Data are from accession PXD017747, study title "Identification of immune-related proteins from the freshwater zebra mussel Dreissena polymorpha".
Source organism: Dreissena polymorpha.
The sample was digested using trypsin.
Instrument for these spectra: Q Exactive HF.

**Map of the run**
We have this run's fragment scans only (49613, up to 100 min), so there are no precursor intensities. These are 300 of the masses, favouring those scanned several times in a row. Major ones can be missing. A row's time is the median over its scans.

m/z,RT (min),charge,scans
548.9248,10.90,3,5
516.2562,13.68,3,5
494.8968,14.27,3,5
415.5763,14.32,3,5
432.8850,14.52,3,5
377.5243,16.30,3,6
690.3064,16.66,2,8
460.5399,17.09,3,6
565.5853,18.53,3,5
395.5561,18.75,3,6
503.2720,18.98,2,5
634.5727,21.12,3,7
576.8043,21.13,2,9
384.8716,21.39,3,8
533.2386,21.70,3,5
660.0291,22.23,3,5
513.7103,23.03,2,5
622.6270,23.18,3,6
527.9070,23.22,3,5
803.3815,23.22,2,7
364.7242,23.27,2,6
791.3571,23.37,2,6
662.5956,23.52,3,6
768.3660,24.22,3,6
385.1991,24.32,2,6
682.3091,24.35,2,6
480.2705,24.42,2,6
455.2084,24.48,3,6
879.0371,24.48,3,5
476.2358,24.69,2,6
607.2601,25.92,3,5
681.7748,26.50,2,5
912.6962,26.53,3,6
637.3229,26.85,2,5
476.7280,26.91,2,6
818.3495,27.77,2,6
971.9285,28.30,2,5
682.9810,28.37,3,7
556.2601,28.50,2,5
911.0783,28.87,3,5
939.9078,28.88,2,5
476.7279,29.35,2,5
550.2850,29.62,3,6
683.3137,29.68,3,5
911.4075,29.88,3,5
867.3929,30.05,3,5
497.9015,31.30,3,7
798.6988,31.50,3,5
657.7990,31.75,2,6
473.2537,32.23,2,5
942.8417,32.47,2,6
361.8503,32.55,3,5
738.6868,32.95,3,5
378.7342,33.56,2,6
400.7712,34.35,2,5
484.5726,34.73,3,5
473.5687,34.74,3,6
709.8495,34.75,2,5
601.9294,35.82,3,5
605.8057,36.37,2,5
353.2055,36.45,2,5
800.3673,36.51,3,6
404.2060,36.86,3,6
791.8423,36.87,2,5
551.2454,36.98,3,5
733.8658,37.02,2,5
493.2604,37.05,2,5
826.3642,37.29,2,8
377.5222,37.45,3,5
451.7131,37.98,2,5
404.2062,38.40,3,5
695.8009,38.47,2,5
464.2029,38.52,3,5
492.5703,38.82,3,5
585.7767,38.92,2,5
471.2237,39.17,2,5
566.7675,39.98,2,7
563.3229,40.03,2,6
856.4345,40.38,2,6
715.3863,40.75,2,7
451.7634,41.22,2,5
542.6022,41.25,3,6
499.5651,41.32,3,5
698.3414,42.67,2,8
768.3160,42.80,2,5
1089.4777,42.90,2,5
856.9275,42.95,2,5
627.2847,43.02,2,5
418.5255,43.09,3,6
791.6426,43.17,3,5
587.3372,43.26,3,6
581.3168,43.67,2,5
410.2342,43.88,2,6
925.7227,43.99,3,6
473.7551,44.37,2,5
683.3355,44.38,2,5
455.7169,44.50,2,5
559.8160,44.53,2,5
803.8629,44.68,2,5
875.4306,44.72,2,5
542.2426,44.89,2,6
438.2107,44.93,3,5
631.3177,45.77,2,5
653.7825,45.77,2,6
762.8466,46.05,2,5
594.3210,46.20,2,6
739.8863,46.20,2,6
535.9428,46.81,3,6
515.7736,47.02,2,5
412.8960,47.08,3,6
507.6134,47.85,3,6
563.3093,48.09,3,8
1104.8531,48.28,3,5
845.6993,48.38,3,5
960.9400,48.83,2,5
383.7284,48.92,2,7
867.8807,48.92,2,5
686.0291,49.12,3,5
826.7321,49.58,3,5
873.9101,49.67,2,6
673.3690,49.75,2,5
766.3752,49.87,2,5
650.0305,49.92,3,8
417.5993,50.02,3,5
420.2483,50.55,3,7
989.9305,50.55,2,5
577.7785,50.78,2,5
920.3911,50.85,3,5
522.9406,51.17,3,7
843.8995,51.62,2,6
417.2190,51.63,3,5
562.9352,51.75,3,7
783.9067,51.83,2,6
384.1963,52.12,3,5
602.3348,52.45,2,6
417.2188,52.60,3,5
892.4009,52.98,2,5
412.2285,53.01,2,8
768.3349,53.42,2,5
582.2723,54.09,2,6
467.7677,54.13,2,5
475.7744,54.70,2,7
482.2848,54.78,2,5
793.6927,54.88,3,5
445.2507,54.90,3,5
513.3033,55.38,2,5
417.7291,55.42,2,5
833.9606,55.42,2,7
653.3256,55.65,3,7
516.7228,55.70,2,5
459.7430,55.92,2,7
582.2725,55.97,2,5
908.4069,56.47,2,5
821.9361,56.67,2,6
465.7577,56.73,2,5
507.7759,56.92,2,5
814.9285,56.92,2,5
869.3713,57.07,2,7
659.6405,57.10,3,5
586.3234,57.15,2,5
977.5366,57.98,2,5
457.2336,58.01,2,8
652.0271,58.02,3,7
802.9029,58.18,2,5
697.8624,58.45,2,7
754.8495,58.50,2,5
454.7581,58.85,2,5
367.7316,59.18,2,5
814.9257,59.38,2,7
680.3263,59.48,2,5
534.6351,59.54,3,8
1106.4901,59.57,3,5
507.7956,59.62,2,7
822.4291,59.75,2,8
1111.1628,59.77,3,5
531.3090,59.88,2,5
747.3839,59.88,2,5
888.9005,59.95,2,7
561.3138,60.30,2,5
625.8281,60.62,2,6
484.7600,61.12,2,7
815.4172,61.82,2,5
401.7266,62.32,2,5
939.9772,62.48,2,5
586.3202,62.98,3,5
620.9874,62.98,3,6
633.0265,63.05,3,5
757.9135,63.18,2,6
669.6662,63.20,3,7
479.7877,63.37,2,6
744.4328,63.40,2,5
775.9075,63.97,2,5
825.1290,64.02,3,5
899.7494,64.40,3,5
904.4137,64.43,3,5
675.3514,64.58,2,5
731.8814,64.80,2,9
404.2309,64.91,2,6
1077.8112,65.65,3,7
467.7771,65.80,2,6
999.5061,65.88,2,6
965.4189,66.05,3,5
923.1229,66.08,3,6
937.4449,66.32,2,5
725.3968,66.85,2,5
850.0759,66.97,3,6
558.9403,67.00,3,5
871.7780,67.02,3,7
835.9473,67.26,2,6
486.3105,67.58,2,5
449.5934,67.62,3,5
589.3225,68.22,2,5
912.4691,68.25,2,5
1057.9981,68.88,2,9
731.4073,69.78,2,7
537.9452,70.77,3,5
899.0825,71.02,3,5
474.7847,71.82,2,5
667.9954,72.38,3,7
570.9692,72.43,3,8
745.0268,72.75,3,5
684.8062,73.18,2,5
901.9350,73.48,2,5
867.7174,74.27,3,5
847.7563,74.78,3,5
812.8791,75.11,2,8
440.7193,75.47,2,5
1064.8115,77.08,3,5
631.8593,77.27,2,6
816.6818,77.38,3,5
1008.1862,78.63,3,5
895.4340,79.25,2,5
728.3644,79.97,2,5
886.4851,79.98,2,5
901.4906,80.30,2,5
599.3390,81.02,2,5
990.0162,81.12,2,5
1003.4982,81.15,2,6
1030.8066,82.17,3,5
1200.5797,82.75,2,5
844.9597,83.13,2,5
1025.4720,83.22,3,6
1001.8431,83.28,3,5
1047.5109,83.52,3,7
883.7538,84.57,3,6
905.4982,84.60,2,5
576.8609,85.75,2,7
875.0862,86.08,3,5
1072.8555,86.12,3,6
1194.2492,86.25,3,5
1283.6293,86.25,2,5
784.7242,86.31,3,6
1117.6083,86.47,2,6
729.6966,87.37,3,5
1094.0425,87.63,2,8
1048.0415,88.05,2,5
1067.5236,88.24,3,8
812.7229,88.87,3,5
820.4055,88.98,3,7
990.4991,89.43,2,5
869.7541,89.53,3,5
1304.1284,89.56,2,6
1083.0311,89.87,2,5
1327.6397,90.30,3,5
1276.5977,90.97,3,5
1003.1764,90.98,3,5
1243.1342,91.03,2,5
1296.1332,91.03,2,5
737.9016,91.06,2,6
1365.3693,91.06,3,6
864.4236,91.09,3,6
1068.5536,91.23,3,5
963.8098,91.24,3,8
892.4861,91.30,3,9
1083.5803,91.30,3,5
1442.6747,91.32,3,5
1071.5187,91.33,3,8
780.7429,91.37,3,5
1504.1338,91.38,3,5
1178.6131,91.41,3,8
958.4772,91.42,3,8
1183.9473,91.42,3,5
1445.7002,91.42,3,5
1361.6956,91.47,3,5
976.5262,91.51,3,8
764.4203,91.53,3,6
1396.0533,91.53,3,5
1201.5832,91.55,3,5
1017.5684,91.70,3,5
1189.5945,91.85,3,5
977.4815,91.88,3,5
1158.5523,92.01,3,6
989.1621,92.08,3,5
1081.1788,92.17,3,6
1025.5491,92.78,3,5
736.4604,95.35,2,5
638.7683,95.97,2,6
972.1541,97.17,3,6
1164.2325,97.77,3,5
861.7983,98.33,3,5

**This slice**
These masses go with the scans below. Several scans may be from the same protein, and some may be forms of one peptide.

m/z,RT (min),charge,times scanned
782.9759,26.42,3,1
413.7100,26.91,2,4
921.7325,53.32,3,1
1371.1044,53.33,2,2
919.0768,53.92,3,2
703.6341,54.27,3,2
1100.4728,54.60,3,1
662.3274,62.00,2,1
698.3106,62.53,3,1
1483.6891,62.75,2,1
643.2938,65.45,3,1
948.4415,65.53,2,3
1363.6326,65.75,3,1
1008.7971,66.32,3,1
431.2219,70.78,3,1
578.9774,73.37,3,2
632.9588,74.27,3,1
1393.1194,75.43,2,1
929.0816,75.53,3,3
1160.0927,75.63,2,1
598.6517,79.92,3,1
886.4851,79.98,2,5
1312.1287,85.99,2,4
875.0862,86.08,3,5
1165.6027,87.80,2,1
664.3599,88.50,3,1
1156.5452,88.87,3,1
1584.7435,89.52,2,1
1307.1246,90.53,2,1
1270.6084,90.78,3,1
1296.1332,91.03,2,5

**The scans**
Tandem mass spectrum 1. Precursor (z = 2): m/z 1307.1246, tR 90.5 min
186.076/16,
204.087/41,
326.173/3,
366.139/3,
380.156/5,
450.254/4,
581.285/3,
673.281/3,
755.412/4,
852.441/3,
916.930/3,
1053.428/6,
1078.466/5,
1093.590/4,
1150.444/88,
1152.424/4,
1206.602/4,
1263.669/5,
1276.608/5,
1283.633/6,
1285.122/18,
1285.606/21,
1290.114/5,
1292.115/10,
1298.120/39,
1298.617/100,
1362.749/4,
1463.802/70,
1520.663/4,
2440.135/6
Assignments:
y4+ 450.25
y5+ +M 581.29
y8+ +ALS 852.44
y10+ +LQ 1093.59
y12+ +VA 1263.67
y13+ +V 1362.75
y14+ +T 1463.80
y23++ 1206.60
b11+ 1150.44
b15+ 1520.66
p-H2O++ 1298.12
p-NH3++ 1298.62
Peptide candidates:
1. NSFGGFSSTQDTVVALQALSMFGAR with a sodium ion in place of a proton (+21.982 Da) (unlocalised): about even
Protein: Uncharacterized protein (DPMN_108189, A0A9D4QKP6), if the peptide is right

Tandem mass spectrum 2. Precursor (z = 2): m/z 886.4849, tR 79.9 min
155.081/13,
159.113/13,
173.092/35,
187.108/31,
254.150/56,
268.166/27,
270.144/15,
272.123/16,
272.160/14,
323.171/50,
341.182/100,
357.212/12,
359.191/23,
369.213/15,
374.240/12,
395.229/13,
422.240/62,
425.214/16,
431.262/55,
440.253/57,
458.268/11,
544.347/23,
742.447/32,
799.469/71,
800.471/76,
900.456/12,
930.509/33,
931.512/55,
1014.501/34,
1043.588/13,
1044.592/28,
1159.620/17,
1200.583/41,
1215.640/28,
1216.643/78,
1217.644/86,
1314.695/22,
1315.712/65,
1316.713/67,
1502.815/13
Assignments:
y3+ +NLK 374.24
y4+ +G 431.26
y5+ +L 544.35
y7+ +PT 742.45
y8+ +G 799.47
y9+ +M 930.51
y10+ +I 1043.59
y12+ +GD 1215.64
y13+ +V 1314.70
b2+ +AT 173.09
b3+ +V 272.16
b4+ +S 359.19
y3-NH3+ 357.21
b2-H2O+ 155.08
b3-H2O+ 254.15
b4-H2O+ 341.18
b5-H2O+ 440.25
internal VS-CO 159.11
internal VS 187.11
internal VGD 272.12
internal GPTL 369.21
Peptide candidates:
1. ATVSVVGDIMGPTLGNLK: almost certain
Protein: Uncharacterized protein (DPMN_108189, A0A9D4QKP6)

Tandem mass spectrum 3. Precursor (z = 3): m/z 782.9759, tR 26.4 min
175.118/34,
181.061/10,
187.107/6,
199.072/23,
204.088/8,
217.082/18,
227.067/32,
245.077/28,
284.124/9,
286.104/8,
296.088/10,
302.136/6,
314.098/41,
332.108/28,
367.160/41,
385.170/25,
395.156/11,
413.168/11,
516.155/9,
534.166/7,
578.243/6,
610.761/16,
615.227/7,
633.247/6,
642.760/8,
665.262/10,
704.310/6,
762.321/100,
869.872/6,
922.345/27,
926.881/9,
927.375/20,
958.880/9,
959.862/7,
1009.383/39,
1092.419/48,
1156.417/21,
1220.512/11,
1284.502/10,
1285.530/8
Assignments:
y1+ +R 175.12
y4+ +C[+57.0215]QD 578.24
y5+ +S 665.26
y6+ +P 762.32
y7+ +C[+57.0215] 922.35
y8+ +S 1009.38
y9+ +M[+15.9949] 1156.42
y10+ +K 1284.50
y10++ 642.76
y16++ 958.88
b2+ +ED 245.08
b3+ +S 332.11
y9-CH4SO+ 1092.42
y10-CH4SO+ 1220.51
y10-CH4SO++ 610.76
y16-CH4SO++ 926.88
b2-H2O+ 227.07
b3-H2O+ 314.10
b4-H2O+ 413.17
b6-H2O+ 615.23
a2+ 217.08
internal SV 187.11
internal DSV-H2O 284.12
internal DSV 302.14
Peptide candidates:
1. EDSVDSEDSVKM[+15.9949]SC[+57.0215]PSC[+57.0215]QDR: almost certain
Protein: Uncharacterized protein (DPMN_108189, A0A9D4QKP6)

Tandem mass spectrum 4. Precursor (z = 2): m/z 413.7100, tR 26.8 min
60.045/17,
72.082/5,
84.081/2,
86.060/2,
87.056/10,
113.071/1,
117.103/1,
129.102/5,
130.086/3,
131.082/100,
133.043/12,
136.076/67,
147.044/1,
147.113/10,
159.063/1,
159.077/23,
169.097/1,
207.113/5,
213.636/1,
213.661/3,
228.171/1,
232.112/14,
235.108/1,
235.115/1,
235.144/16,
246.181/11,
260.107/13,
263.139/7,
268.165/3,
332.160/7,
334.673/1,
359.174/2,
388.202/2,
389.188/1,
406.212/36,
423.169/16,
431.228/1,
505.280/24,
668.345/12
Assignments:
y1+ +K 147.11
y2+ +V 246.18
y3+ +C[+57.0215] 406.21
y4+ +V 505.28
y5+ +Y 668.35
y5++ 334.67
b2+ +SA 159.08
y1-H2O+ 129.10
y1-NH3+ 130.09
y2-H2O+ 228.17
y3-H2O+ 388.20
y3-NH3+ 389.19
a1+ 60.05
a2+ 131.08
internal AY-CO 207.11
internal VC[+57.0215]-CO 232.11
internal AY 235.11
internal YV-CO 235.14
internal VC[+57.0215] 260.11
internal YV 263.14
internal VC[+57.0215]V 359.17
internal YVC[+57.0215] 423.17
imm. V 72.08
imm. K-NH3 84.08
imm. C(cam) 133.04
imm. Y 136.08
Peptide candidates:
1. SAYVC[+57.0215]VK: almost certain
Protein: Uncharacterized protein (DPMN_108189, A0A9D4QKP6)

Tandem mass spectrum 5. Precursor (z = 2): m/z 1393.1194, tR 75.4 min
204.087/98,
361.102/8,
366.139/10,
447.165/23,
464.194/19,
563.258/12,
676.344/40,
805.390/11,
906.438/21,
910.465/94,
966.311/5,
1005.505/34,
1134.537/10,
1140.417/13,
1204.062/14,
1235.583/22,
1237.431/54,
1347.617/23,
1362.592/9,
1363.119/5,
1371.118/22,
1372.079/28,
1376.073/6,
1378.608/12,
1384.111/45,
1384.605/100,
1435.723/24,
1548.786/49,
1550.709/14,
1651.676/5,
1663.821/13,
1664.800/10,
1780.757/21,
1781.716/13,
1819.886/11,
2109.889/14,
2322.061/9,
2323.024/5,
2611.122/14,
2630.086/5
Assignments:
y3+ +C[+57.0215]ER 464.19
y4+ +V 563.26
y5+ +L 676.34
y6+ +E 805.39
y7+ +T 906.44
y8+ +V 1005.51
y9+ +E 1134.54
y10+ +T 1235.58
y12+ +SI 1435.72
y13+ +I 1548.79
y14+ +D 1663.82
y15++ +R 910.47
y20++ 1204.06
b8+ 966.31
b10+ +RD 1237.43
b14+ 1651.68
b15+ +E 1780.76
b18+ +VTE 2109.89
b20+ +LV 2322.06
b22+ +C[+57.0215]E 2611.12
y3-NH3+ 447.17
b3-H2O+ 361.10
p-H2O++ 1384.11
p-NH3++ 1384.61
Peptide candidates:
1. MSC[+57.0215]PSC[+57.0215]QDRDISITEVTELVC[+57.0215]ER: almost certain
Protein: Uncharacterized protein (DPMN_108189, A0A9D4QKP6)

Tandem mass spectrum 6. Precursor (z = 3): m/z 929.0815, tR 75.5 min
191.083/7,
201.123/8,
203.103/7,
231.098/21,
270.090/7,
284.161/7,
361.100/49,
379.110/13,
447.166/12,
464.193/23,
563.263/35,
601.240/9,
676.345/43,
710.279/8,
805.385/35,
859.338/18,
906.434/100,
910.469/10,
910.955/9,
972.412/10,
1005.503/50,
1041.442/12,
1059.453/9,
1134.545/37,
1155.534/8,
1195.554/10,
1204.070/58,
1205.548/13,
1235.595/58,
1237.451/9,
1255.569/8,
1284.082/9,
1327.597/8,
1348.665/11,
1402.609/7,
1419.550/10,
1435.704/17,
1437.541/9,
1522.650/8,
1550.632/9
The same neutral mass as scan 5, at another charge and at about the same time. Recurring here: that scan's y6+, y7+, y8+, y9+, y10+, y12+, y15++ and y20++.
Assignments:
y3+ +C[+57.0215]ER 464.19
y4+ +V 563.26
y5+ +L 676.35
y6+ +E 805.39
y7+ +T 906.43
y8+ +V 1005.50
y9+ +E 1134.55
y10+ +T 1235.60
y11+ +I 1348.67
y12+ +S 1435.70
y15++ +RDI 910.47
y19++ 1155.53
y20++ +P 1204.07
y21++ +C[+57.0215] 1284.08
y22++ +S 1327.60
b3+ +MSC[+57.0215] 379.11
b10+ 1237.45
b12+ +IS 1437.54
b13+ +I 1550.63
y3-NH3+ 447.17
y20-NH3++ 1195.55
b3-H2O+ 361.10
b12-H2O+ 1419.55
b12-H2O++ 710.28
a2+ 191.08
a13+ 1522.65
internal IS 201.12
internal TE-CO 203.10
internal TE 231.10
Peptide candidates:
1. MSC[+57.0215]PSC[+57.0215]QDRDISITEVTELVC[+57.0215]ER: almost certain
Protein: Uncharacterized protein (DPMN_108189, A0A9D4QKP6)

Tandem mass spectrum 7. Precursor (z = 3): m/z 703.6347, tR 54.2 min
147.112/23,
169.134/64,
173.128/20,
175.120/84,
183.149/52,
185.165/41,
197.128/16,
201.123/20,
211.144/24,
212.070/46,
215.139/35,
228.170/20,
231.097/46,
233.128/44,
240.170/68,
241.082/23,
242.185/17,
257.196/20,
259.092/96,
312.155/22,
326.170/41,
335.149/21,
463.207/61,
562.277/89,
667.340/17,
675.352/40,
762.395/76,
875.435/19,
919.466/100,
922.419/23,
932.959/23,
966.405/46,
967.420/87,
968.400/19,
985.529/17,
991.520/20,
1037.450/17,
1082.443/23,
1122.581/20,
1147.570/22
Assignments:
y1+ +R 175.12
y2+ +C[+57.0215] 335.15
y3+ +Q 463.21
y4+ +V 562.28
y5+ +I 675.35
y6+ +S 762.40
y7+ +C[+57.0215] 922.42
y8+ +D 1037.45
b2+ +EE 259.09
b2-H2O+ 241.08
a2+ 231.10
internal PVD 312.16
Peptide candidates:
1. EEIPVDNAGM[+15.9949]DC[+57.0215]SIVQC[+57.0215]R: highly likely
Protein: Uncharacterized protein (DPMN_108189, A0A9D4QKP6)

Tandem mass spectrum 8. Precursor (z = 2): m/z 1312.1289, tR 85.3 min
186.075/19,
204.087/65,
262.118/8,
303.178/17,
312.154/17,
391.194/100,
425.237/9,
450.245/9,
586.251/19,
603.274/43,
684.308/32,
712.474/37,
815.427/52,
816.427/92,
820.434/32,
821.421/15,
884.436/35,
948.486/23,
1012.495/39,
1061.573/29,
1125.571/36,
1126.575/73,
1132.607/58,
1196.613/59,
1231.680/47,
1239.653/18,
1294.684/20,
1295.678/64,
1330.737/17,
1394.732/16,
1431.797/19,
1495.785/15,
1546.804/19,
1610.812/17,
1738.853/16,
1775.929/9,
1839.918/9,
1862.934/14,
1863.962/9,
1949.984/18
Assignments:
y3+ +GAR 303.18
y4+ +F 450.25
y8+ 884.44
y9+ +Q 1012.50
y10+ +L 1125.57
y11+ +A 1196.61
y12+ +V 1295.68
y13+ +V 1394.73
y14+ +T 1495.79
y15+ +D 1610.81
y16+ +Q 1738.85
y17+ +T 1839.92
internal FGG 262.12
Peptide candidates:
1. NSFGGFSSTQDTVVALQALSM[+31.9898]FGAR: highly likely
Protein: Uncharacterized protein (DPMN_108189, A0A9D4QKP6)

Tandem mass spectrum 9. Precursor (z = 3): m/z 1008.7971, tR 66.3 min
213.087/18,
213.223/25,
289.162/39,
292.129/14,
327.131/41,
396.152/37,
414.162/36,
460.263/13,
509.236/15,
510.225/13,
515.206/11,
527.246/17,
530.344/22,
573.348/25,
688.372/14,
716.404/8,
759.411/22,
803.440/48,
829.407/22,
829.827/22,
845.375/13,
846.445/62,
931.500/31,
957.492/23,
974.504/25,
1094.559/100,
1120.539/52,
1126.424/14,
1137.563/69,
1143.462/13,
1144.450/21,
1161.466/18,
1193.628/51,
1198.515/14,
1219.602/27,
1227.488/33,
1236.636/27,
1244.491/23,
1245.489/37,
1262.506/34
Assignments:
y3+ +GGR 289.16
y4+ +K[+43.0058] 460.26
y5+ +L 573.35
y6+ +D 688.37
y7+ +A 759.41
y8+ +S 846.45
y9+ +Q 974.50
y10+ +Y 1137.56
y11+ +V 1236.64
b11+ 1161.47
b12+ +T 1262.51
y10-NH3+ 1120.54
y11-NH3+ 1219.60
b11-H2O+ 1143.46
b12-CH4SO+ 1198.52
b12-H2O+ 1244.49
b12-NH3+ 1245.49
b16-NH3++ 829.83
internal PD 213.09
internal YQ 292.13
internal PDN 327.13
internal PDNS 414.16
internal PDNSL 527.25
Peptide candidates:
1. QDGGGEHM[+15.9949]FSVTPDNSLVYQSADLK[+43.0058]GGR: about even
Protein: Uncharacterized protein (DPMN_108189, A0A9D4QKP6), if the peptide is right

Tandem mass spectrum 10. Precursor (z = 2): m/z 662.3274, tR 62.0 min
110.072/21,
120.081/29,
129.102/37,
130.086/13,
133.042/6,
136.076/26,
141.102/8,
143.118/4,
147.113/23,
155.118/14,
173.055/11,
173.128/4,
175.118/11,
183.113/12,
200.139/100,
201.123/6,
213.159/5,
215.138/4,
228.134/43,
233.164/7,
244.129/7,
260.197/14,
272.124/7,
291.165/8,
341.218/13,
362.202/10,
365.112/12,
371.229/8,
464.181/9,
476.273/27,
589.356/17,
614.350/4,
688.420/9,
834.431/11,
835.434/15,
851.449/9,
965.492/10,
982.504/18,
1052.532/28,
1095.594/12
Assignments:
y1+ +K 147.11
y2+ +I 260.20
y4+ +SE 476.27
y5+ +I 589.36
y6+ +V 688.42
y7+ +M[+31.9898] 851.45
y8+ +N 965.49
y9+ +S 1052.53
b2+ +DG 173.06
b3+ +V 272.12
y1-H2O+ 129.10
y1-NH3+ 130.09
y3-H2O+ 371.23
y7-NH3+ 834.43
a3+ 244.13
internal SNM[+31.9898] 365.11
internal VSNM[+31.9898] 464.18
Peptide candidates:
1. DGVSNM[+31.9898]VISEIK: highly likely
Protein: Uncharacterized protein (DPMN_108189, A0A9D4QKP6)

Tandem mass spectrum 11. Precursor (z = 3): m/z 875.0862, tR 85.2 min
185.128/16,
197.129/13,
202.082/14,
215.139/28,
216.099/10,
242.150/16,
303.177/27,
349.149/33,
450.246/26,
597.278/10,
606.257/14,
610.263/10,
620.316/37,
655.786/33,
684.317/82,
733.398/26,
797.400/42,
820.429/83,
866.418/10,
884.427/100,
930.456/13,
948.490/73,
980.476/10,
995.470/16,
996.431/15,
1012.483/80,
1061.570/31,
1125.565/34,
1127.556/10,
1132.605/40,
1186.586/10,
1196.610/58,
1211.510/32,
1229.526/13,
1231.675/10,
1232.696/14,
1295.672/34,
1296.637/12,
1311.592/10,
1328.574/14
Assignments:
y3+ +GAR 303.18
y4+ +F 450.25
y8+ 884.43
y9+ +Q 1012.48
y10+ +L 1125.57
y11+ +A 1196.61
y12+ +V 1295.67
b2+ +NS 202.08
b3+ +F 349.15
b6+ +GGF 610.26
b13+ 1328.57
y8-H2O+ 866.42
y9-NH3+ 995.47
y15-NH3++ 797.40
b12-H2O+ 1211.51
internal AL 185.13
internal LQ 242.15
Peptide candidates:
1. NSFGGFSSTQDTVVALQALSM[+31.9898]FGAR: about even
Protein: Uncharacterized protein (DPMN_108189, A0A9D4QKP6), if the peptide is right

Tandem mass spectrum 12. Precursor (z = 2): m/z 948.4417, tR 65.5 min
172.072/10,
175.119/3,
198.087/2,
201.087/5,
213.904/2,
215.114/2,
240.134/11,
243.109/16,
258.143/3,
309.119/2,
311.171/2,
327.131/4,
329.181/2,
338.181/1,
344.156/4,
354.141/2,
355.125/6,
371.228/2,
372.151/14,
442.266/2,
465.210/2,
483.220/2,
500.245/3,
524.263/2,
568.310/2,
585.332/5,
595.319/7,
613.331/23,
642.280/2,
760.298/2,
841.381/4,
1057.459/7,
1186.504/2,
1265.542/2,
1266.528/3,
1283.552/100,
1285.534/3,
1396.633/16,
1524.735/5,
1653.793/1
Assignments:
y1+ +R 175.12
y2+ +Y 338.18
y3+ +W 524.26
y5+ +MW 841.38
y7+ +SE 1057.46
y8+ +E 1186.50
y9+ +P 1283.55
y9++ 642.28
y10+ +I 1396.63
y11+ +K 1524.74
y12+ +E 1653.79
b2+ +GN 172.07
b3+ +A 243.11
b4+ +E 372.15
b5+ +K 500.25
b6+ +I 613.33
y9-H2O+ 1265.54
y9-NH3+ 1266.53
b4-H2O+ 354.14
b4-NH3+ 355.13
b5-NH3+ 483.22
b6-H2O+ 595.32
a3+ 215.11
a4+ 344.16
a6+ 585.33
internal AE 201.09
internal EK-H2O 240.13
internal EK 258.14
internal AEK-H2O 311.17
internal AEK 329.18
internal EKI 371.23
internal AEKI 442.27
internal PESEMW 760.30
Peptide candidates:
1. GNAEKIPESEMWWYR: almost certain
Protein: Uncharacterized protein (DPMN_108189, A0A9D4QKP6)

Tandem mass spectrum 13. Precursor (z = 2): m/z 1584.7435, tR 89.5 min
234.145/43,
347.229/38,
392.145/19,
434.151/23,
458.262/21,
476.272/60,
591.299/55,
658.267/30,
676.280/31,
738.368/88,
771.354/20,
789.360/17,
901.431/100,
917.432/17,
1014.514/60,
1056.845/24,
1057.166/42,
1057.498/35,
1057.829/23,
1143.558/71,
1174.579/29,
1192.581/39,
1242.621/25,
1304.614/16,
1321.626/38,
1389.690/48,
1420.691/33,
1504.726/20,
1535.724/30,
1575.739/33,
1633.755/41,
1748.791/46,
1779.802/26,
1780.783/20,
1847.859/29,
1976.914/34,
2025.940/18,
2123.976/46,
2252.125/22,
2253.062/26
Assignments:
y2+ +SK 234.15
y3+ +L 347.23
y4+ +E 476.27
y5+ +D 591.30
y6+ +F 738.37
y7+ +Y 901.43
y8+ +L 1014.51
y9+ +E 1143.56
y10+ +V 1242.62
y11+ +F 1389.69
y12+ +D 1504.73
y13+ +E 1633.76
y14+ +D 1748.79
y15+ +V 1847.86
y16+ +E 1976.91
y17+ +F 2123.98
y21++ 1304.61
b7+ 676.28
b8+ +I 789.36
b9+ +Q 917.43
b11+ +KF 1192.58
b12+ +E 1321.63
b13+ +V 1420.69
b14+ +D 1535.72
b16+ +ED 1779.80
b18+ +FV 2025.94
y4-H2O+ 458.26
b7-H2O+ 658.27
b8-H2O+ 771.35
b11-H2O+ 1174.58
p-H2O++ 1575.74
internal EDF 392.15
Peptide candidates:
1. ELSSSGDIQKFEVDEDFVELYFDELSK: almost certain
Protein: Uncharacterized protein (DPMN_108189, A0A9D4QKP6)

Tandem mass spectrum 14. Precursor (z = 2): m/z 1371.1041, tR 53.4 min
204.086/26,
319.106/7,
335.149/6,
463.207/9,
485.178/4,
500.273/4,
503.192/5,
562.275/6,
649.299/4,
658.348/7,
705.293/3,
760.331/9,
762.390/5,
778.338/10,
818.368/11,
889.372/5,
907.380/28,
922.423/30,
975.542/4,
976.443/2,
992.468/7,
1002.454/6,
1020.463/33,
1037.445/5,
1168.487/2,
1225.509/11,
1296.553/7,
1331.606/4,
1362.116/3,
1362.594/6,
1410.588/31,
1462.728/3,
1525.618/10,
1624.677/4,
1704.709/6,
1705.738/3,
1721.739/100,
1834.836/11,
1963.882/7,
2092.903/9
Relative to scan 7, the neutral mass is about 632.31 Da heavier. Shared peaks include that scan's y2+, y3+, y4+, y6+, y7+ and y8+.
Assignments:
y2+ +C[+57.0215]R 335.15
y3+ +Q 463.21
y4+ +V 562.28
y6+ +SI 762.39
y7+ +C[+57.0215] 922.42
y8+ +D 1037.45
y9+ +M 1168.49
y10+ +G 1225.51
y11+ +A 1296.55
y12+ +N 1410.59
y13+ +D 1525.62
y14+ +V 1624.68
y15+ +P 1721.74
y16+ +I 1834.84
y17+ +E 1963.88
y18+ +E 2092.90
b6+ 649.30
b7+ +E 778.34
b8+ +E 907.38
b9+ +I 1020.46
b12+ +PVD 1331.61
y15-NH3+ 1704.71
b5-H2O+ 503.19
b7-H2O+ 760.33
b8-H2O+ 889.37
b9-H2O+ 1002.45
a9+ 992.47
p-NH3++ 1362.59
internal TC[+57.0215]G 319.11
internal KEEI 500.27
Peptide candidates:
1. TTC[+57.0215]GTKEEIPVDNAGMDC[+57.0215]SIVQC[+57.0215]R: almost certain
Protein: Uncharacterized protein (DPMN_108189, A0A9D4QKP6)

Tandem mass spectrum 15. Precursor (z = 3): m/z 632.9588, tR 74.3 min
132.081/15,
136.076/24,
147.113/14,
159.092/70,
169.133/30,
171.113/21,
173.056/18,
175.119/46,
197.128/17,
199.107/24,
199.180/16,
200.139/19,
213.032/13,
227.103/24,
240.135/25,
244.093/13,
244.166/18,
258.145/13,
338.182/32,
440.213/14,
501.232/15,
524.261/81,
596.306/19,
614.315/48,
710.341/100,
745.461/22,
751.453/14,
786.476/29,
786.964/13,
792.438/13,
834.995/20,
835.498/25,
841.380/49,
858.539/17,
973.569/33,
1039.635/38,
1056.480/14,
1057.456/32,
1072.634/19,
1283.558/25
Compared with scan 12, this peptide measures about 0.99 Da heavier. The peaks in common include that scan's y1+, y2+, y3+, y5+, y7+ and y9+. Shifted by that mass: scan 12's b2+ to 173.06, b3+ to 244.09, b5+ to 501.23, b6+ to 614.32.
Assignments:
y1+ +R 175.12
y2+ +Y 338.18
y3+ +W 524.26
y4+ +W 710.34
y5+ +M 841.38
y7+ +SE 1057.46
y9+ +PE 1283.56
b2+ +GN[+0.9840] 173.06
b3+ +A 244.09
b5+ +EK 501.23
b6+ +I 614.32
b10+ 1056.48
b6-H2O+ 596.31
internal PE-CO 199.11
internal PE 227.10
internal EK-H2O 240.14
internal EK 258.15
imm. Y 136.08
imm. W 159.09
Peptide candidates:
1. GN[+0.9840]AEKIPESEMWWYR: almost certain
Protein: Uncharacterized protein (DPMN_108189, A0A9D4QKP6)

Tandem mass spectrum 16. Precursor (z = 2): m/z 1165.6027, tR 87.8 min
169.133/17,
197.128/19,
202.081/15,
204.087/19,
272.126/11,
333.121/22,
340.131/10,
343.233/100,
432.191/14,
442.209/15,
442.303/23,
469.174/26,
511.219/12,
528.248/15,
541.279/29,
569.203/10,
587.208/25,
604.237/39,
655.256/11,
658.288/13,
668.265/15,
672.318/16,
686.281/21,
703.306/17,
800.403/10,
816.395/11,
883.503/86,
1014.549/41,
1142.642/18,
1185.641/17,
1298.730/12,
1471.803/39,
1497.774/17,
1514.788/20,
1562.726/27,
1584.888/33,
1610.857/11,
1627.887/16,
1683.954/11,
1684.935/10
Assignments:
y3+ +PVK 343.23
y4+ +V 442.30
y8+ 883.50
y9+ +M 1014.55
y10+ +K[+43.0058] 1185.64
y11+ +I 1298.73
y13+ +SE 1514.79
y14+ +I 1627.89
b3+ +DGV 272.13
b6+ +SNM 604.24
b7+ +V 703.31
b8+ +I 816.40
y13-NH3+ 1497.77
y14-NH3+ 1610.86
b6-NH3+ 587.21
b7-NH3+ 686.28
internal VP-CO 169.13
internal VP 197.13
internal SN 202.08
internal SNM 333.12
internal VSNM 432.19
internal PTGW 442.21
internal PTGWV 541.28
Peptide candidates:
1. DGVSNMVISEIK[+43.0058]MPTGWVPVK: highly likely
Protein: Uncharacterized protein (DPMN_108189, A0A9D4QKP6)

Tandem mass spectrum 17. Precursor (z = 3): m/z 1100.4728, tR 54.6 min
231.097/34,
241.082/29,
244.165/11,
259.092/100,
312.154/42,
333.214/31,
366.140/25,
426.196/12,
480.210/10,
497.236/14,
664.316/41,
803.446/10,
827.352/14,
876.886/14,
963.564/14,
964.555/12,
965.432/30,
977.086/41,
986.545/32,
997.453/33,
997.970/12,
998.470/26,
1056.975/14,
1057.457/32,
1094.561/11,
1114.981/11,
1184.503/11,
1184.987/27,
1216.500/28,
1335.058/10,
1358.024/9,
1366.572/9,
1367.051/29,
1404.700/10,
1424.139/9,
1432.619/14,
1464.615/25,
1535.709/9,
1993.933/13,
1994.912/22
Assignments:
y3+ +SVK 333.21
y6+ +SED 664.32
y9+ +SVD 965.43
y14++ 827.35
y15++ +V 876.89
y18++ +C[+57.0215]SI 1056.98
y21++ +GM[+15.9949]D 1216.50
y24++ +DNA 1366.57
y26++ +PV 1464.62
y28+++ +EI 1057.46
b2+ +EE 259.09
y21-CH4SO++ 1184.50
y24-NH3++ 1358.02
y26-CH4SO++ 1432.62
b2-H2O+ 241.08
a2+ 231.10
internal PVD 312.15
internal PVDN 426.20
internal PVDNA 497.24
Peptide candidates:
1. EEIPVDNAGM[+15.9949]DC[+57.0215]SIVQC[+57.0215]REDSVDSEDSVK: highly likely
Protein: Uncharacterized protein (DPMN_108189, A0A9D4QKP6)

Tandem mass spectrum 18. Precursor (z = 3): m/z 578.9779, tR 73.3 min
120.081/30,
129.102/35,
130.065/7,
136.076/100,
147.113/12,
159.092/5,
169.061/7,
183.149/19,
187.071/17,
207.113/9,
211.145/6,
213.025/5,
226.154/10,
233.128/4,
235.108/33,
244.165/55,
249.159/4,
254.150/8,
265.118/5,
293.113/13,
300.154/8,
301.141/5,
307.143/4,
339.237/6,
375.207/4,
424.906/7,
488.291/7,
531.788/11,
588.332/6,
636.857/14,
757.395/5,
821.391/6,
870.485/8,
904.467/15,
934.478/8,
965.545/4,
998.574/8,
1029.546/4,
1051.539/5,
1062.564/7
Assignments:
y1+ +K 147.11
y2+ +P 244.17
y3+ +M 375.21
y4+ +L 488.29
y7+ +M[+15.9949]AD 821.39
y8+ +I 934.48
y9+ +K 1062.56
y9++ 531.79
y10++ +I 588.33
y11++ +P 636.86
b2+ +EG 187.07
b3+ +I 300.15
y1-H2O+ 129.10
y2-H2O+ 226.15
y7-CH4SO+ 757.40
y9-CH4SO+ 998.57
b2-H2O+ 169.06
internal PI-CO 183.15
internal PI 211.15
internal PIK 339.24
imm. Y 136.08
Peptide candidates:
1. EGIYPIKIM[+15.9949]ADLMPK: almost certain
Protein: Uncharacterized protein (DPMN_108189, A0A9D4QKP6)

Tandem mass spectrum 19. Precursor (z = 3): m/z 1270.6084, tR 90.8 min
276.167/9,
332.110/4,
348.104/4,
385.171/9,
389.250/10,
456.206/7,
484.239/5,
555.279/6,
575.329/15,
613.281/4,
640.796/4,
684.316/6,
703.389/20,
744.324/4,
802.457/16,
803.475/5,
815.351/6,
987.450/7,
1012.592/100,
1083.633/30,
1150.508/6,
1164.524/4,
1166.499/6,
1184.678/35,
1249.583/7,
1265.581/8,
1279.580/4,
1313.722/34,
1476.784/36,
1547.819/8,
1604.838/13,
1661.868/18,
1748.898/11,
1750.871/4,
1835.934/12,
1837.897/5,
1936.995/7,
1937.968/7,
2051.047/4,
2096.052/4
Assignments:
y2+ +TR 276.17
y3+ +L 389.25
y4+ +W 575.33
y5+ +Q 703.39
y6+ +V 802.46
y8+ +PI 1012.59
y9+ +A 1083.63
y10+ +T 1184.68
y11+ +E 1313.72
y12+ +Y 1476.78
y13+ +A 1547.82
y14+ +G 1604.84
y15+ +G 1661.87
y16+ +S 1748.90
y17+ +S 1835.93
b5+ 456.21
b11+ 1164.52
internal PSAE 385.17
Peptide candidates:
1. APSAEIEMTAYVM[+15.9949]MSMLTSSGGAYETAPIVQWLTR selected as M+1: less likely
2. APSAEIEMTAYVMM[+15.9949]SMLTSSGGAYETAPIVQWLTR selected as M+1: less likely
3. APSAEIEMTAYVMMSM[+15.9949]LTSSGGAYETAPIVQWLTR selected as M+1: less likely
4. APSAEIEM[+15.9949]TAYVMMSMLTSSGGAYETAPIVQWLTR selected as M+1: less likely
Protein: Uncharacterized protein (DPMN_108189, A0A9D4QKP6)

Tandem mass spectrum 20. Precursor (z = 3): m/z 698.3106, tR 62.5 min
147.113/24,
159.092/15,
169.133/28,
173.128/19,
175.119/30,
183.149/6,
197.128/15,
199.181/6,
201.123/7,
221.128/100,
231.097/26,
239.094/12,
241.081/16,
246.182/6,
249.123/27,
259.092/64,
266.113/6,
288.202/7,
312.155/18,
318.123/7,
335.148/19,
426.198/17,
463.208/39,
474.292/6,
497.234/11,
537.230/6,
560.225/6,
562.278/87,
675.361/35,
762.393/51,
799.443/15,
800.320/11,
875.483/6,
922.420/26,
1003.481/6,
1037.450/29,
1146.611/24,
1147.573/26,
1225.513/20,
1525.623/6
Compared with scan 7, the neutral mass is about 15.97 Da lighter. Shared peaks include scan 7's y1+, y2+, y3+, y4+, y5+, y6+, y7+ and y8+.
Assignments:
y1+ +R 175.12
y2+ +C[+57.0215] 335.15
y3+ +Q 463.21
y4+ +V 562.28
y5+ +I 675.36
y6+ +S 762.39
y7+ +C[+57.0215] 922.42
y8+ +D 1037.45
y10+ +GM 1225.51
y13+ +DNA 1525.62
b2+ +EE 259.09
y2-NH3+ 318.12
b2-H2O+ 241.08
a2+ 231.10
internal PV-CO 169.13
internal SI-CO 173.13
internal PV 197.13
internal SI 201.12
internal PVD 312.16
internal PVDN 426.20
internal PVDNA 497.23
Peptide candidates:
1. EEIPVDNAGMDC[+57.0215]SIVQC[+57.0215]R: almost certain
Protein: Uncharacterized protein (DPMN_108189, A0A9D4QKP6)

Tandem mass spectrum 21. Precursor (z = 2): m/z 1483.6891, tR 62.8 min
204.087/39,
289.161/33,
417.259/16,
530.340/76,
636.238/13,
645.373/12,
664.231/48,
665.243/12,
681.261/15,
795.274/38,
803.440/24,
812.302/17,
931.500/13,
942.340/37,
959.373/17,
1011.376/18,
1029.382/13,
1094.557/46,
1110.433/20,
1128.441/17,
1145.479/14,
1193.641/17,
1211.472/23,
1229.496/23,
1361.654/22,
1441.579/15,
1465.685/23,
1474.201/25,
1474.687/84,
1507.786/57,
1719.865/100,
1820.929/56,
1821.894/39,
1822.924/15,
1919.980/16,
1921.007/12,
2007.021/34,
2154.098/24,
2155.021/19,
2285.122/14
Assignments:
y3+ +GGR 289.16
y4+ +K 417.26
y5+ +L 530.34
y6+ +D 645.37
y8+ +SA 803.44
y9+ +Q 931.50
y10+ +Y 1094.56
y11+ +V 1193.64
y14+ +NSL 1507.79
y16+ +PD 1719.87
y17+ +T 1820.93
y18+ +V 1919.98
y19+ +S 2007.02
y20+ +F 2154.10
y21+ +M 2285.12
y26++ 1361.65
b7+ 681.26
b8+ +M 812.30
b9+ +F 959.37
b11+ +SV 1145.48
b7-NH3+ 664.23
b8-NH3+ 795.27
b9-NH3+ 942.34
b10-NH3+ 1029.38
b11-NH3+ 1128.44
b12-NH3+ 1229.50
b14-NH3+ 1441.58
p-H2O++ 1474.20
p-NH3++ 1474.69
Peptide candidates:
1. QDGGGEHMFSVTPDNSLVYQSADLKGGR selected as M+1: almost certain
Protein: Uncharacterized protein (DPMN_108189, A0A9D4QKP6)

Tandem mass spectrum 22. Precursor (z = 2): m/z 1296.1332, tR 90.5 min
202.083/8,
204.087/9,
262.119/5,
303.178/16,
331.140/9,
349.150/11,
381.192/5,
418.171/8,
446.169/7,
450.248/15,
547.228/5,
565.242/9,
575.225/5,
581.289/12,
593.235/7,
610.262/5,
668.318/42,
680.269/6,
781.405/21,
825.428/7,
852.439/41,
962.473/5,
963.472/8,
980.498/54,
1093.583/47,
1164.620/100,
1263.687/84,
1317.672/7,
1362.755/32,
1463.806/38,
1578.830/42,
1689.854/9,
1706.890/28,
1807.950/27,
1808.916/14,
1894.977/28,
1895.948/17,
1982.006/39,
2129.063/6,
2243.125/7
Compared with scan 8, the neutral mass is about 31.99 Da lighter. Recurring here: scan 8's y3+ and y4+. Moved by the same mass: that scan's y8+ to 852.44, y9+ to 980.50, y10+ to 1093.58, y11+ to 1164.62, y12+ to 1263.69.
Assignments:
y3+ +GAR 303.18
y4+ +F 450.25
y5+ +M 581.29
y6+ +S 668.32
y7+ +L 781.41
y8+ +A 852.44
y9+ +Q 980.50
y10+ +L 1093.58
y11+ +A 1164.62
y12+ +V 1263.69
y13+ +V 1362.76
y14+ +T 1463.81
y15+ +D 1578.83
y16+ +Q 1706.89
y17+ +T 1807.95
y18+ +S 1894.98
y19+ +S 1982.01
y20+ +F 2129.06
y22+ +GG 2243.13
b2+ +NS 202.08
b3+ +F 349.15
b6+ +GGF 610.26
y9-NH3+ 963.47
y16-NH3+ 1689.85
b3-H2O+ 331.14
b5-NH3+ 446.17
b6-NH3+ 593.24
b7-NH3+ 680.27
internal FGG 262.12
Peptide candidates:
1. NSFGGFSSTQDTVVALQALSMFGAR: almost certain
Protein: Uncharacterized protein (DPMN_108189, A0A9D4QKP6)

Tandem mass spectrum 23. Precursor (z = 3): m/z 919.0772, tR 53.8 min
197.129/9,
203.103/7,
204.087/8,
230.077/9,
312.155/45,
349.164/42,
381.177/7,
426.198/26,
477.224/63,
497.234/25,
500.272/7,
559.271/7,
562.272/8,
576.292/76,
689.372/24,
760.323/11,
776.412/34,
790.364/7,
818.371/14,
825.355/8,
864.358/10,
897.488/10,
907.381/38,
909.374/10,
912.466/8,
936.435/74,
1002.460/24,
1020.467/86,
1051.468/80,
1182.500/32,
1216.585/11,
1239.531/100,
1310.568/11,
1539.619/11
Compared with scan 14, this peptide measures about 14.02 Da heavier. The peaks in common include scan 14's b8+ and b9+. Shifted by that mass: scan 14's y2+ to 349.16, y3+ to 477.22, y4+ to 576.29, y6+ to 776.41, y7+ to 936.44.
Assignments:
y2+ +C[+57.0215]R[+14.0157] 349.16
y3+ +Q 477.22
y4+ +V 576.29
y5+ +I 689.37
y6+ +S 776.41
y7+ +C[+57.0215] 936.44
y8+ +D 1051.47
y9+ +M 1182.50
y10+ +G 1239.53
y11+ +A 1310.57
y13+ +DN 1539.62
b2+ +TT 203.10
b8+ 907.38
b9+ +I 1020.47
b10++ +P 559.27
b11+ +V 1216.59
b7-H2O+ 760.32
b9-H2O+ 1002.46
internal PV 197.13
internal DN 230.08
internal PVD 312.16
internal PVDN 426.20
internal PVDNA 497.23
internal KEEI 500.27
Peptide candidates:
1. TTC[+57.0215]GTKEEIPVDNAGMDC[+57.0215]SIVQC[+57.0215]R[+14.0157]: highly likely
Protein: Uncharacterized protein (DPMN_108189, A0A9D4QKP6)

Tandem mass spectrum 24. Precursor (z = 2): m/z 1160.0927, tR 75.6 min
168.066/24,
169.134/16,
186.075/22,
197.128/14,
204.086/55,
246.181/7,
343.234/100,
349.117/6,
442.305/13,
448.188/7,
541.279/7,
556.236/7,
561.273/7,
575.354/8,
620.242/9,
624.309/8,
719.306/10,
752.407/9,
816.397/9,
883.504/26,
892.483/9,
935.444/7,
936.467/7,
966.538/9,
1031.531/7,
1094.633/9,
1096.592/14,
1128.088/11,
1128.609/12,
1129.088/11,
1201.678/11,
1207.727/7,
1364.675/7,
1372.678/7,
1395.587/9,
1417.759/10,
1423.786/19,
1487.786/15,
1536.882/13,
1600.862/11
Relative to scan 16, this peptide measures about 11.02 Da lighter. Shared peaks include scan 16's y3+, y4+ and y8+.
Assignments:
y2+ +VK 246.18
y3+ +P 343.23
y4+ +V 442.31
y8+ 883.50
y13+ 1487.79
y14+ +I 1600.86
b6+ 620.24
b7+ +V 719.31
y9-CH4SO+ 966.54
y10-CH4SO+ 1094.63
y11-CH4SO+ 1207.73
y14-CH4SO+ 1536.88
b6-CH4SO+ 556.24
b13-CH4SO+ 1372.68
p-CH4SO++ 1128.09
internal SNM[+15.9949] 349.12
internal VSNM[+15.9949] 448.19
internal PTGWV 541.28
Peptide candidates:
1. DGVSNM[+15.9949]VISEIKM[+15.9949]PTGWVPVK: highly likely
Protein: Uncharacterized protein (DPMN_108189, A0A9D4QKP6)

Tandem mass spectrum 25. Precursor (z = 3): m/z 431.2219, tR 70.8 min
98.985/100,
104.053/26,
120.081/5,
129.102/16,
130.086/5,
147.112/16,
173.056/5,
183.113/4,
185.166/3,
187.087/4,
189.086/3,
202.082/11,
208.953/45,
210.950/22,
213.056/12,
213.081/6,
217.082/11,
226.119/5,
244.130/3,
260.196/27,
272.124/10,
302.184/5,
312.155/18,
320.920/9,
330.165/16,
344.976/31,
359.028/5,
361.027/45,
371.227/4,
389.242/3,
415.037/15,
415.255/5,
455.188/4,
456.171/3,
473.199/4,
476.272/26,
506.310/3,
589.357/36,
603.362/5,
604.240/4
Relative to scan 10, this peptide measures about 32.00 Da lighter. Recurring here: scan 10's b2+, b3+, y1+, y2+, y4+ and y5+.
Assignments:
y1+ +K 147.11
y2+ +I 260.20
y3+ +E 389.24
y4+ +S 476.27
y5+ +I 589.36
b2+ +DG 173.06
b3+ +V 272.12
b5+ +SN 473.20
b6+ +M 604.24
y1-H2O+ 129.10
y1-NH3+ 130.09
y3-H2O+ 371.23
b5-H2O+ 455.19
b5-NH3+ 456.17
a3+ 244.13
internal ISE-H2O 312.16
internal ISE 330.17
imm. M 104.05
Peptide candidates:
1. DGVSNMVISEIK: almost certain
Protein: Uncharacterized protein (DPMN_108189, A0A9D4QKP6)

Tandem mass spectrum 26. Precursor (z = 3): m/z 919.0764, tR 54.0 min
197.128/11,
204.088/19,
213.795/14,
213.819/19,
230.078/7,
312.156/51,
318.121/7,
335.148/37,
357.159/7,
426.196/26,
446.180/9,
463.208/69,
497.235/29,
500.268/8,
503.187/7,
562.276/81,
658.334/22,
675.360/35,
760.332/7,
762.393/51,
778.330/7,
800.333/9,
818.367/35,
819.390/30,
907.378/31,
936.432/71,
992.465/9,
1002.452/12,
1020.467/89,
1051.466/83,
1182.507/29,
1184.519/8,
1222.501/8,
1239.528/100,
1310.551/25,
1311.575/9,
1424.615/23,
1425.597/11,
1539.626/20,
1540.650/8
Compared with scan 14, the neutral mass is about 14.01 Da heavier. Recurring here: scan 14's b8+, b9+, y2+, y3+, y4+ and y6+. Shifted by that mass: that scan's y7+ to 936.43, y8+ to 1051.47, y9+ to 1182.51, y10+ to 1239.53, y12+ to 1424.62.
Assignments:
y2+ +C[+57.0215]R 335.15
y3+ +Q 463.21
y4+ +V 562.28
y5+ +I 675.36
y6+ +S 762.39
y7+ +C[+71.0371] 936.43
y8+ +D 1051.47
y9+ +M 1182.51
y10+ +G 1239.53
y12+ +NA 1424.62
y13+ +D 1539.63
b8+ 907.38
b9+ +I 1020.47
y2-NH3+ 318.12
y3-NH3+ 446.18
y5-NH3+ 658.33
y10-NH3+ 1222.50
b5-H2O+ 503.19
b7-H2O+ 760.33
b9-H2O+ 1002.45
a9+ 992.47
internal PV 197.13
internal DN 230.08
internal PVD 312.16
internal PVDN 426.20
internal PVDNA 497.24
internal KEEI 500.27
Peptide candidates:
1. TTC[+57.0215]GTKEEIPVDNAGMDC[+71.0371]SIVQC[+57.0215]R: highly likely
Protein: Uncharacterized protein (DPMN_108189, A0A9D4QKP6)

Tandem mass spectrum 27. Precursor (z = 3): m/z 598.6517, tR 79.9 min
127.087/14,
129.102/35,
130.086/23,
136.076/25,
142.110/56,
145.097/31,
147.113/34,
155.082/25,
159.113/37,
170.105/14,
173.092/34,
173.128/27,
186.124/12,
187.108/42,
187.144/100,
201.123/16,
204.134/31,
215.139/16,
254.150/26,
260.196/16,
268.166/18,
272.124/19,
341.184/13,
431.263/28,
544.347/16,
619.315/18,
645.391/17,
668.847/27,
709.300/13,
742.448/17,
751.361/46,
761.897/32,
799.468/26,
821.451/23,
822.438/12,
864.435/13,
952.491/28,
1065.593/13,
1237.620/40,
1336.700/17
Against scan 2, this peptide measures about 21.98 Da heavier. The peaks in common include that scan's b2+, y4+, y5+, y7+ and y8+. Moved by the same mass: scan 2's y12+ to 1237.62, y13+ to 1336.70.
Assignments:
y1+ +K 147.11
y2+ +L 260.20
y4+ +GN 431.26
y5+ +L 544.35
y6+ +T 645.39
y7+ +P 742.45
y8+ +G 799.47
y12+ 1237.62
y12++ 619.32
y13+ +V 1336.70
y13++ 668.85
y15++ +SV 761.90
b2+ +AT 173.09
b8+ 751.36
b9+ +I 864.44
y1-H2O+ 129.10
y1-NH3+ 130.09
b2-H2O+ 155.08
b3-H2O+ 254.15
b4-H2O+ 341.18
a2+ 145.10
internal VS-CO 159.11
internal TV-CO 173.13
internal VS 187.11
internal TL-CO 187.14
internal TV 201.12
internal TL 215.14
Peptide candidates:
1. ATVSVVGDIMGPTLGNLK, carrying a sodium ion in place of a proton (+21.982 Da) at an undetermined site: highly likely
Protein: Uncharacterized protein (DPMN_108189, A0A9D4QKP6)

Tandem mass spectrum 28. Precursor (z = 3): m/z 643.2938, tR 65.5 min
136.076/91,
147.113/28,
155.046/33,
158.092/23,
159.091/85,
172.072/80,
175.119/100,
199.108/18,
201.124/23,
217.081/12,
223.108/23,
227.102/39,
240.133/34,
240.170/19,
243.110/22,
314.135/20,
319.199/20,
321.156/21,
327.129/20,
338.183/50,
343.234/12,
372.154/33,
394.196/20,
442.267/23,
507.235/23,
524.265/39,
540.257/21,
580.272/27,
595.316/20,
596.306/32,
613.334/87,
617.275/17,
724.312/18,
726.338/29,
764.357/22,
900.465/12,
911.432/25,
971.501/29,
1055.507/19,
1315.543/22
Compared with scan 12, this peptide measures about 31.99 Da heavier. Recurring here: that scan's b2+, b3+, b4+, b6+, y1+, y2+ and y3+. Moved by the same mass: scan 12's y9+ to 1315.54.
Assignments:
y1+ +R 175.12
y2+ +Y 338.18
y3+ +W 524.27
y4+ +W[+15.9949] 726.34
y9+ 1315.54
b2+ +GN 172.07
b3+ +A 243.11
b4+ +E 372.15
b6+ +KI 613.33
b10+ 1055.51
y1-NH3+ 158.09
y2-NH3+ 321.16
y3-NH3+ 507.24
b2-NH3+ 155.05
b6-H2O+ 595.32
b6-NH3+ 596.31
internal PE-CO 199.11
internal ES 217.08
internal PE 227.10
internal PES 314.14
internal AEKI 442.27
imm. Y 136.08
imm. W 159.09
Peptide candidates:
1. GNAEKIPESEM[+15.9949]W[+15.9949]WYR: more likely than not
2. GNAEKIPESEM[+15.9949]WW[+15.9949]YR: less likely
Protein: Uncharacterized protein (DPMN_108189, A0A9D4QKP6), if the peptide is right

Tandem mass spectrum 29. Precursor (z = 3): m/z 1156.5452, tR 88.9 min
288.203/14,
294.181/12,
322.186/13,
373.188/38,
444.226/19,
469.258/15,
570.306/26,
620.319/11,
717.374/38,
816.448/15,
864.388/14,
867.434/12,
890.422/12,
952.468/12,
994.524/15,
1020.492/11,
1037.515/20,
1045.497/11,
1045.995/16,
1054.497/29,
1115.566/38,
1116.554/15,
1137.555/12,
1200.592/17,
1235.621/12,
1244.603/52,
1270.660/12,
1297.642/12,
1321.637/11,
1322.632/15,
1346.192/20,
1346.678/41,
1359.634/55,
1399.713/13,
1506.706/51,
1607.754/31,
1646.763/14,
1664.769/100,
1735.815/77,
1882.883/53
Assignments: -
Peptide candidates: unassigned

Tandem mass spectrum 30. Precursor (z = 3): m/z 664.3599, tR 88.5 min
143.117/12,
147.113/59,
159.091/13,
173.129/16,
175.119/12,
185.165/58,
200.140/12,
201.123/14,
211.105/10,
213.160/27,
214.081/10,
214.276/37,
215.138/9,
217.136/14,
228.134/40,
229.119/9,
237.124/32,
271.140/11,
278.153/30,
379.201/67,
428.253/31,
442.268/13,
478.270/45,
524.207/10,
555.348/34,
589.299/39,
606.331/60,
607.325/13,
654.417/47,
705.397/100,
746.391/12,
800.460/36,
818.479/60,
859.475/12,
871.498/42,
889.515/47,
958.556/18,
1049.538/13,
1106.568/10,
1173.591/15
Assignments:
y1+ +K 147.11
y2+ +M 278.15
y3+ +T 379.20
y4+ +V 478.27
y5+ +Q 606.33
y6+ +V 705.40
y7+ +L 818.48
y8+ +A 889.52
y9+ +C[+57.0215] 1049.54
y10+ +G 1106.57
b4+ 442.27
b5+ +L 555.35
b6+ +V 654.42
b12+ 1173.59
y5-NH3+ 589.30
y7-H2O+ 800.46
y8-H2O+ 871.50
internal VT-CO 173.13
internal VL-CO 185.17
internal VQ-CO 200.14
internal VT 201.12
internal VL 213.16
internal VQ 228.13
Peptide candidates:
1. KVDVLVSGSGC[+57.0215]ALVQVTMK: almost certain
Protein: Uncharacterized protein (DPMN_108189, A0A9D4QKP6)

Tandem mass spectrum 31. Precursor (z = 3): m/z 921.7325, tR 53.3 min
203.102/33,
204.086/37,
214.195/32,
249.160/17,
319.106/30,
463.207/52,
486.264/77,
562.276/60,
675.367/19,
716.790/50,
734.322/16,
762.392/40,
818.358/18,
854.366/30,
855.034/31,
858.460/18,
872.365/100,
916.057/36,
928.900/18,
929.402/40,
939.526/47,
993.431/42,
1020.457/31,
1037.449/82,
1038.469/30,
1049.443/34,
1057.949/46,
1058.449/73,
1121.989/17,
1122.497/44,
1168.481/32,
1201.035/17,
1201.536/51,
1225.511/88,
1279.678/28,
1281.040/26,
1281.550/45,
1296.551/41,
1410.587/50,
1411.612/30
Against scan 14, the neutral mass is about 21.98 Da heavier. The peaks in common include scan 14's y3+, y4+, y6+, y8+, y9+, y10+, y11+ and y12+.
Assignments:
y3+ +QC[+57.0215]R 463.21
y4+ +V 562.28
y5+ +I 675.37
y6+ +S 762.39
y8+ +DC[+57.0215] 1037.45
y9+ +M 1168.48
y10+ +G 1225.51
y11+ +A 1296.55
y12+ +N 1410.59
y15++ +PVD[+21.9819] 872.37
y16++ +I 928.90
y17++ +E 993.43
y18++ +E 1057.95
y19++ +K 1121.99
y21++ +GT 1201.04
y22++ +C[+57.0215] 1281.04
y22+++ 854.37
b2+ +TT 203.10
b9+ 1020.46
b13++ 734.32
y18-NH3++ 1049.44
p-NH3+++ 916.06
internal TC[+57.0215]G 319.11
y18++ iso1 1058.45
y19++ iso1 1122.50
y22++ iso1 1281.55
Peptide candidates:
1. TTC[+57.0215]GTKEEIPVDNAGMDC[+57.0215]SIVQC[+57.0215]R with a sodium ion in place of a proton (+21.982 Da) (unlocalised): highly likely
Protein: Uncharacterized protein (DPMN_108189, A0A9D4QKP6)

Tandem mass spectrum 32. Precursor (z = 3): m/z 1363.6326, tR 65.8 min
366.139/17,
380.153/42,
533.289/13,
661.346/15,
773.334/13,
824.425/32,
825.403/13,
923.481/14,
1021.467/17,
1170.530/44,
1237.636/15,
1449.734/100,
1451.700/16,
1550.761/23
Assignments:
y5+ 533.29
y6+ +Q 661.35
y7+ +Y 824.43
y8+ +V 923.48
y11+ +NSL 1237.64
y13+ +PD 1449.73
y14+ +T 1550.76
b10+ 1021.47
Peptide candidates:
1. TFSGDSNVNVEVKQDGGGEHM[+15.9949]FSVTPDNSLVYQSADLK selected as M+1: about even
Protein: Uncharacterized protein (DPMN_108189, A0A9D4QKP6), if the peptide is right

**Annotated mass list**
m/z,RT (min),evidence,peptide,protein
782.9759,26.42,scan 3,EDSVDSEDSVKM[+15.9949]SC[+57.0215]PSC[+57.0215]QDR,Uncharacterized protein (A0A9D4QKP6)
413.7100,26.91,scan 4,SAYVC[+57.0215]VK,Uncharacterized protein (A0A9D4QKP6)
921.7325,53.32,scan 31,TTC[+57.0215]GTKEEIPVDNAGMDC[+57.0215]SIVQC[+57.0215]R with a sodium ion in place of a proton (+21.982 Da) (unlocalised),Uncharacterized protein (A0A9D4QKP6)
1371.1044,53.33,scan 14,TTC[+57.0215]GTKEEIPVDNAGMDC[+57.0215]SIVQC[+57.0215]R,Uncharacterized protein (A0A9D4QKP6)
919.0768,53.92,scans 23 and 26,TTC[+57.0215]GTKEEIPVDNAGMDC[+71.0371]SIVQC[+57.0215]R,Uncharacterized protein (A0A9D4QKP6)
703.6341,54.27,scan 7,EEIPVDNAGM[+15.9949]DC[+57.0215]SIVQC[+57.0215]R,Uncharacterized protein (A0A9D4QKP6)
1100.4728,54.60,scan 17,EEIPVDNAGM[+15.9949]DC[+57.0215]SIVQC[+57.0215]REDSVDSEDSVK,Uncharacterized protein (A0A9D4QKP6)
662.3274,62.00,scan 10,DGVSNM[+31.9898]VISEIK,Uncharacterized protein (A0A9D4QKP6)
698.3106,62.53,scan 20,EEIPVDNAGMDC[+57.0215]SIVQC[+57.0215]R,Uncharacterized protein (A0A9D4QKP6)
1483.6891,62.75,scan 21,QDGGGEHMFSVTPDNSLVYQSADLKGGR selected as M+1,Uncharacterized protein (A0A9D4QKP6)
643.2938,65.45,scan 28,GNAEKIPESEM[+15.9949]W[+15.9949]WYR (uncertain),"Uncharacterized protein (A0A9D4QKP6), if the peptide is right"
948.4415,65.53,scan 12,GNAEKIPESEMWWYR,Uncharacterized protein (A0A9D4QKP6)
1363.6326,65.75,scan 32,TFSGDSNVNVEVKQDGGGEHM[+15.9949]FSVTPDNSLVYQSADLK selected as M+1 (uncertain),"Uncharacterized protein (A0A9D4QKP6), if the peptide is right"
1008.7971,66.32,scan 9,QDGGGEHM[+15.9949]FSVTPDNSLVYQSADLK[+43.0058]GGR (only a guess),"Uncharacterized protein (A0A9D4QKP6), if the peptide is right"
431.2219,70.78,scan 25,DGVSNMVISEIK,Uncharacterized protein (A0A9D4QKP6)
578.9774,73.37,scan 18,EGIYPIKIM[+15.9949]ADLMPK,Uncharacterized protein (A0A9D4QKP6)
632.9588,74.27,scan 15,GN[+0.9840]AEKIPESEMWWYR,Uncharacterized protein (A0A9D4QKP6)
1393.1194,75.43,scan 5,MSC[+57.0215]PSC[+57.0215]QDRDISITEVTELVC[+57.0215]ER,Uncharacterized protein (A0A9D4QKP6)
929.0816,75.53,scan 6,MSC[+57.0215]PSC[+57.0215]QDRDISITEVTELVC[+57.0215]ER,Uncharacterized protein (A0A9D4QKP6)
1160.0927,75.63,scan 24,DGVSNM[+15.9949]VISEIKM[+15.9949]PTGWVPVK,Uncharacterized protein (A0A9D4QKP6)
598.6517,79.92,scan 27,"ATVSVVGDIMGPTLGNLK, carrying a sodium ion in place of a proton (+21.982 Da) at an undetermined site",Uncharacterized protein (A0A9D4QKP6)
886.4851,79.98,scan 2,ATVSVVGDIMGPTLGNLK,Uncharacterized protein (A0A9D4QKP6)
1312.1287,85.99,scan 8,NSFGGFSSTQDTVVALQALSM[+31.9898]FGAR,Uncharacterized protein (A0A9D4QKP6)
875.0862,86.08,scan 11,NSFGGFSSTQDTVVALQALSM[+31.9898]FGAR (only a guess),"Uncharacterized protein (A0A9D4QKP6), if the peptide is right"
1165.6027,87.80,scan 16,DGVSNMVISEIK[+43.0058]MPTGWVPVK,Uncharacterized protein (A0A9D4QKP6)
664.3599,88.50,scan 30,KVDVLVSGSGC[+57.0215]ALVQVTMK,Uncharacterized protein (A0A9D4QKP6)
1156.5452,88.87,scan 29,unknown,-
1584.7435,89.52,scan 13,ELSSSGDIQKFEVDEDFVELYFDELSK,Uncharacterized protein (A0A9D4QKP6)
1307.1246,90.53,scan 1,"NSFGGFSSTQDTVVALQALSMFGAR and a sodium ion in place of a proton (+21.982 Da), position not fixed by the fragments (only a guess)","Uncharacterized protein (A0A9D4QKP6), if the peptide is right"
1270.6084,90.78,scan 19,APSAEIEMTAYVM[+15.9949]MSMLTSSGGAYETAPIVQWLTR selected as M+1 (site uncertain),Uncharacterized protein (A0A9D4QKP6)
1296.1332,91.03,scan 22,NSFGGFSSTQDTVVALQALSMFGAR,Uncharacterized protein (A0A9D4QKP6)

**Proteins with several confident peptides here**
- Scans 2, 3, 4, 5, 6, 7, 8, 10, 12, 13, 14, 15, 16, 17, 18, 19, 20, 21, 22, 23, 24, 25, 26, 27, 30 and 31: 16 peptides of Uncharacterized protein (DPMN_108189, A0A9D4QKP6). These scans cover residues 285-291, 315-332, 554-603, 606-630, 644-690, 733-753, 758-784, 826-883 and 896-910 of its 1010 residues. Scans 1, 9, 11, 28 and 32 may belong here too.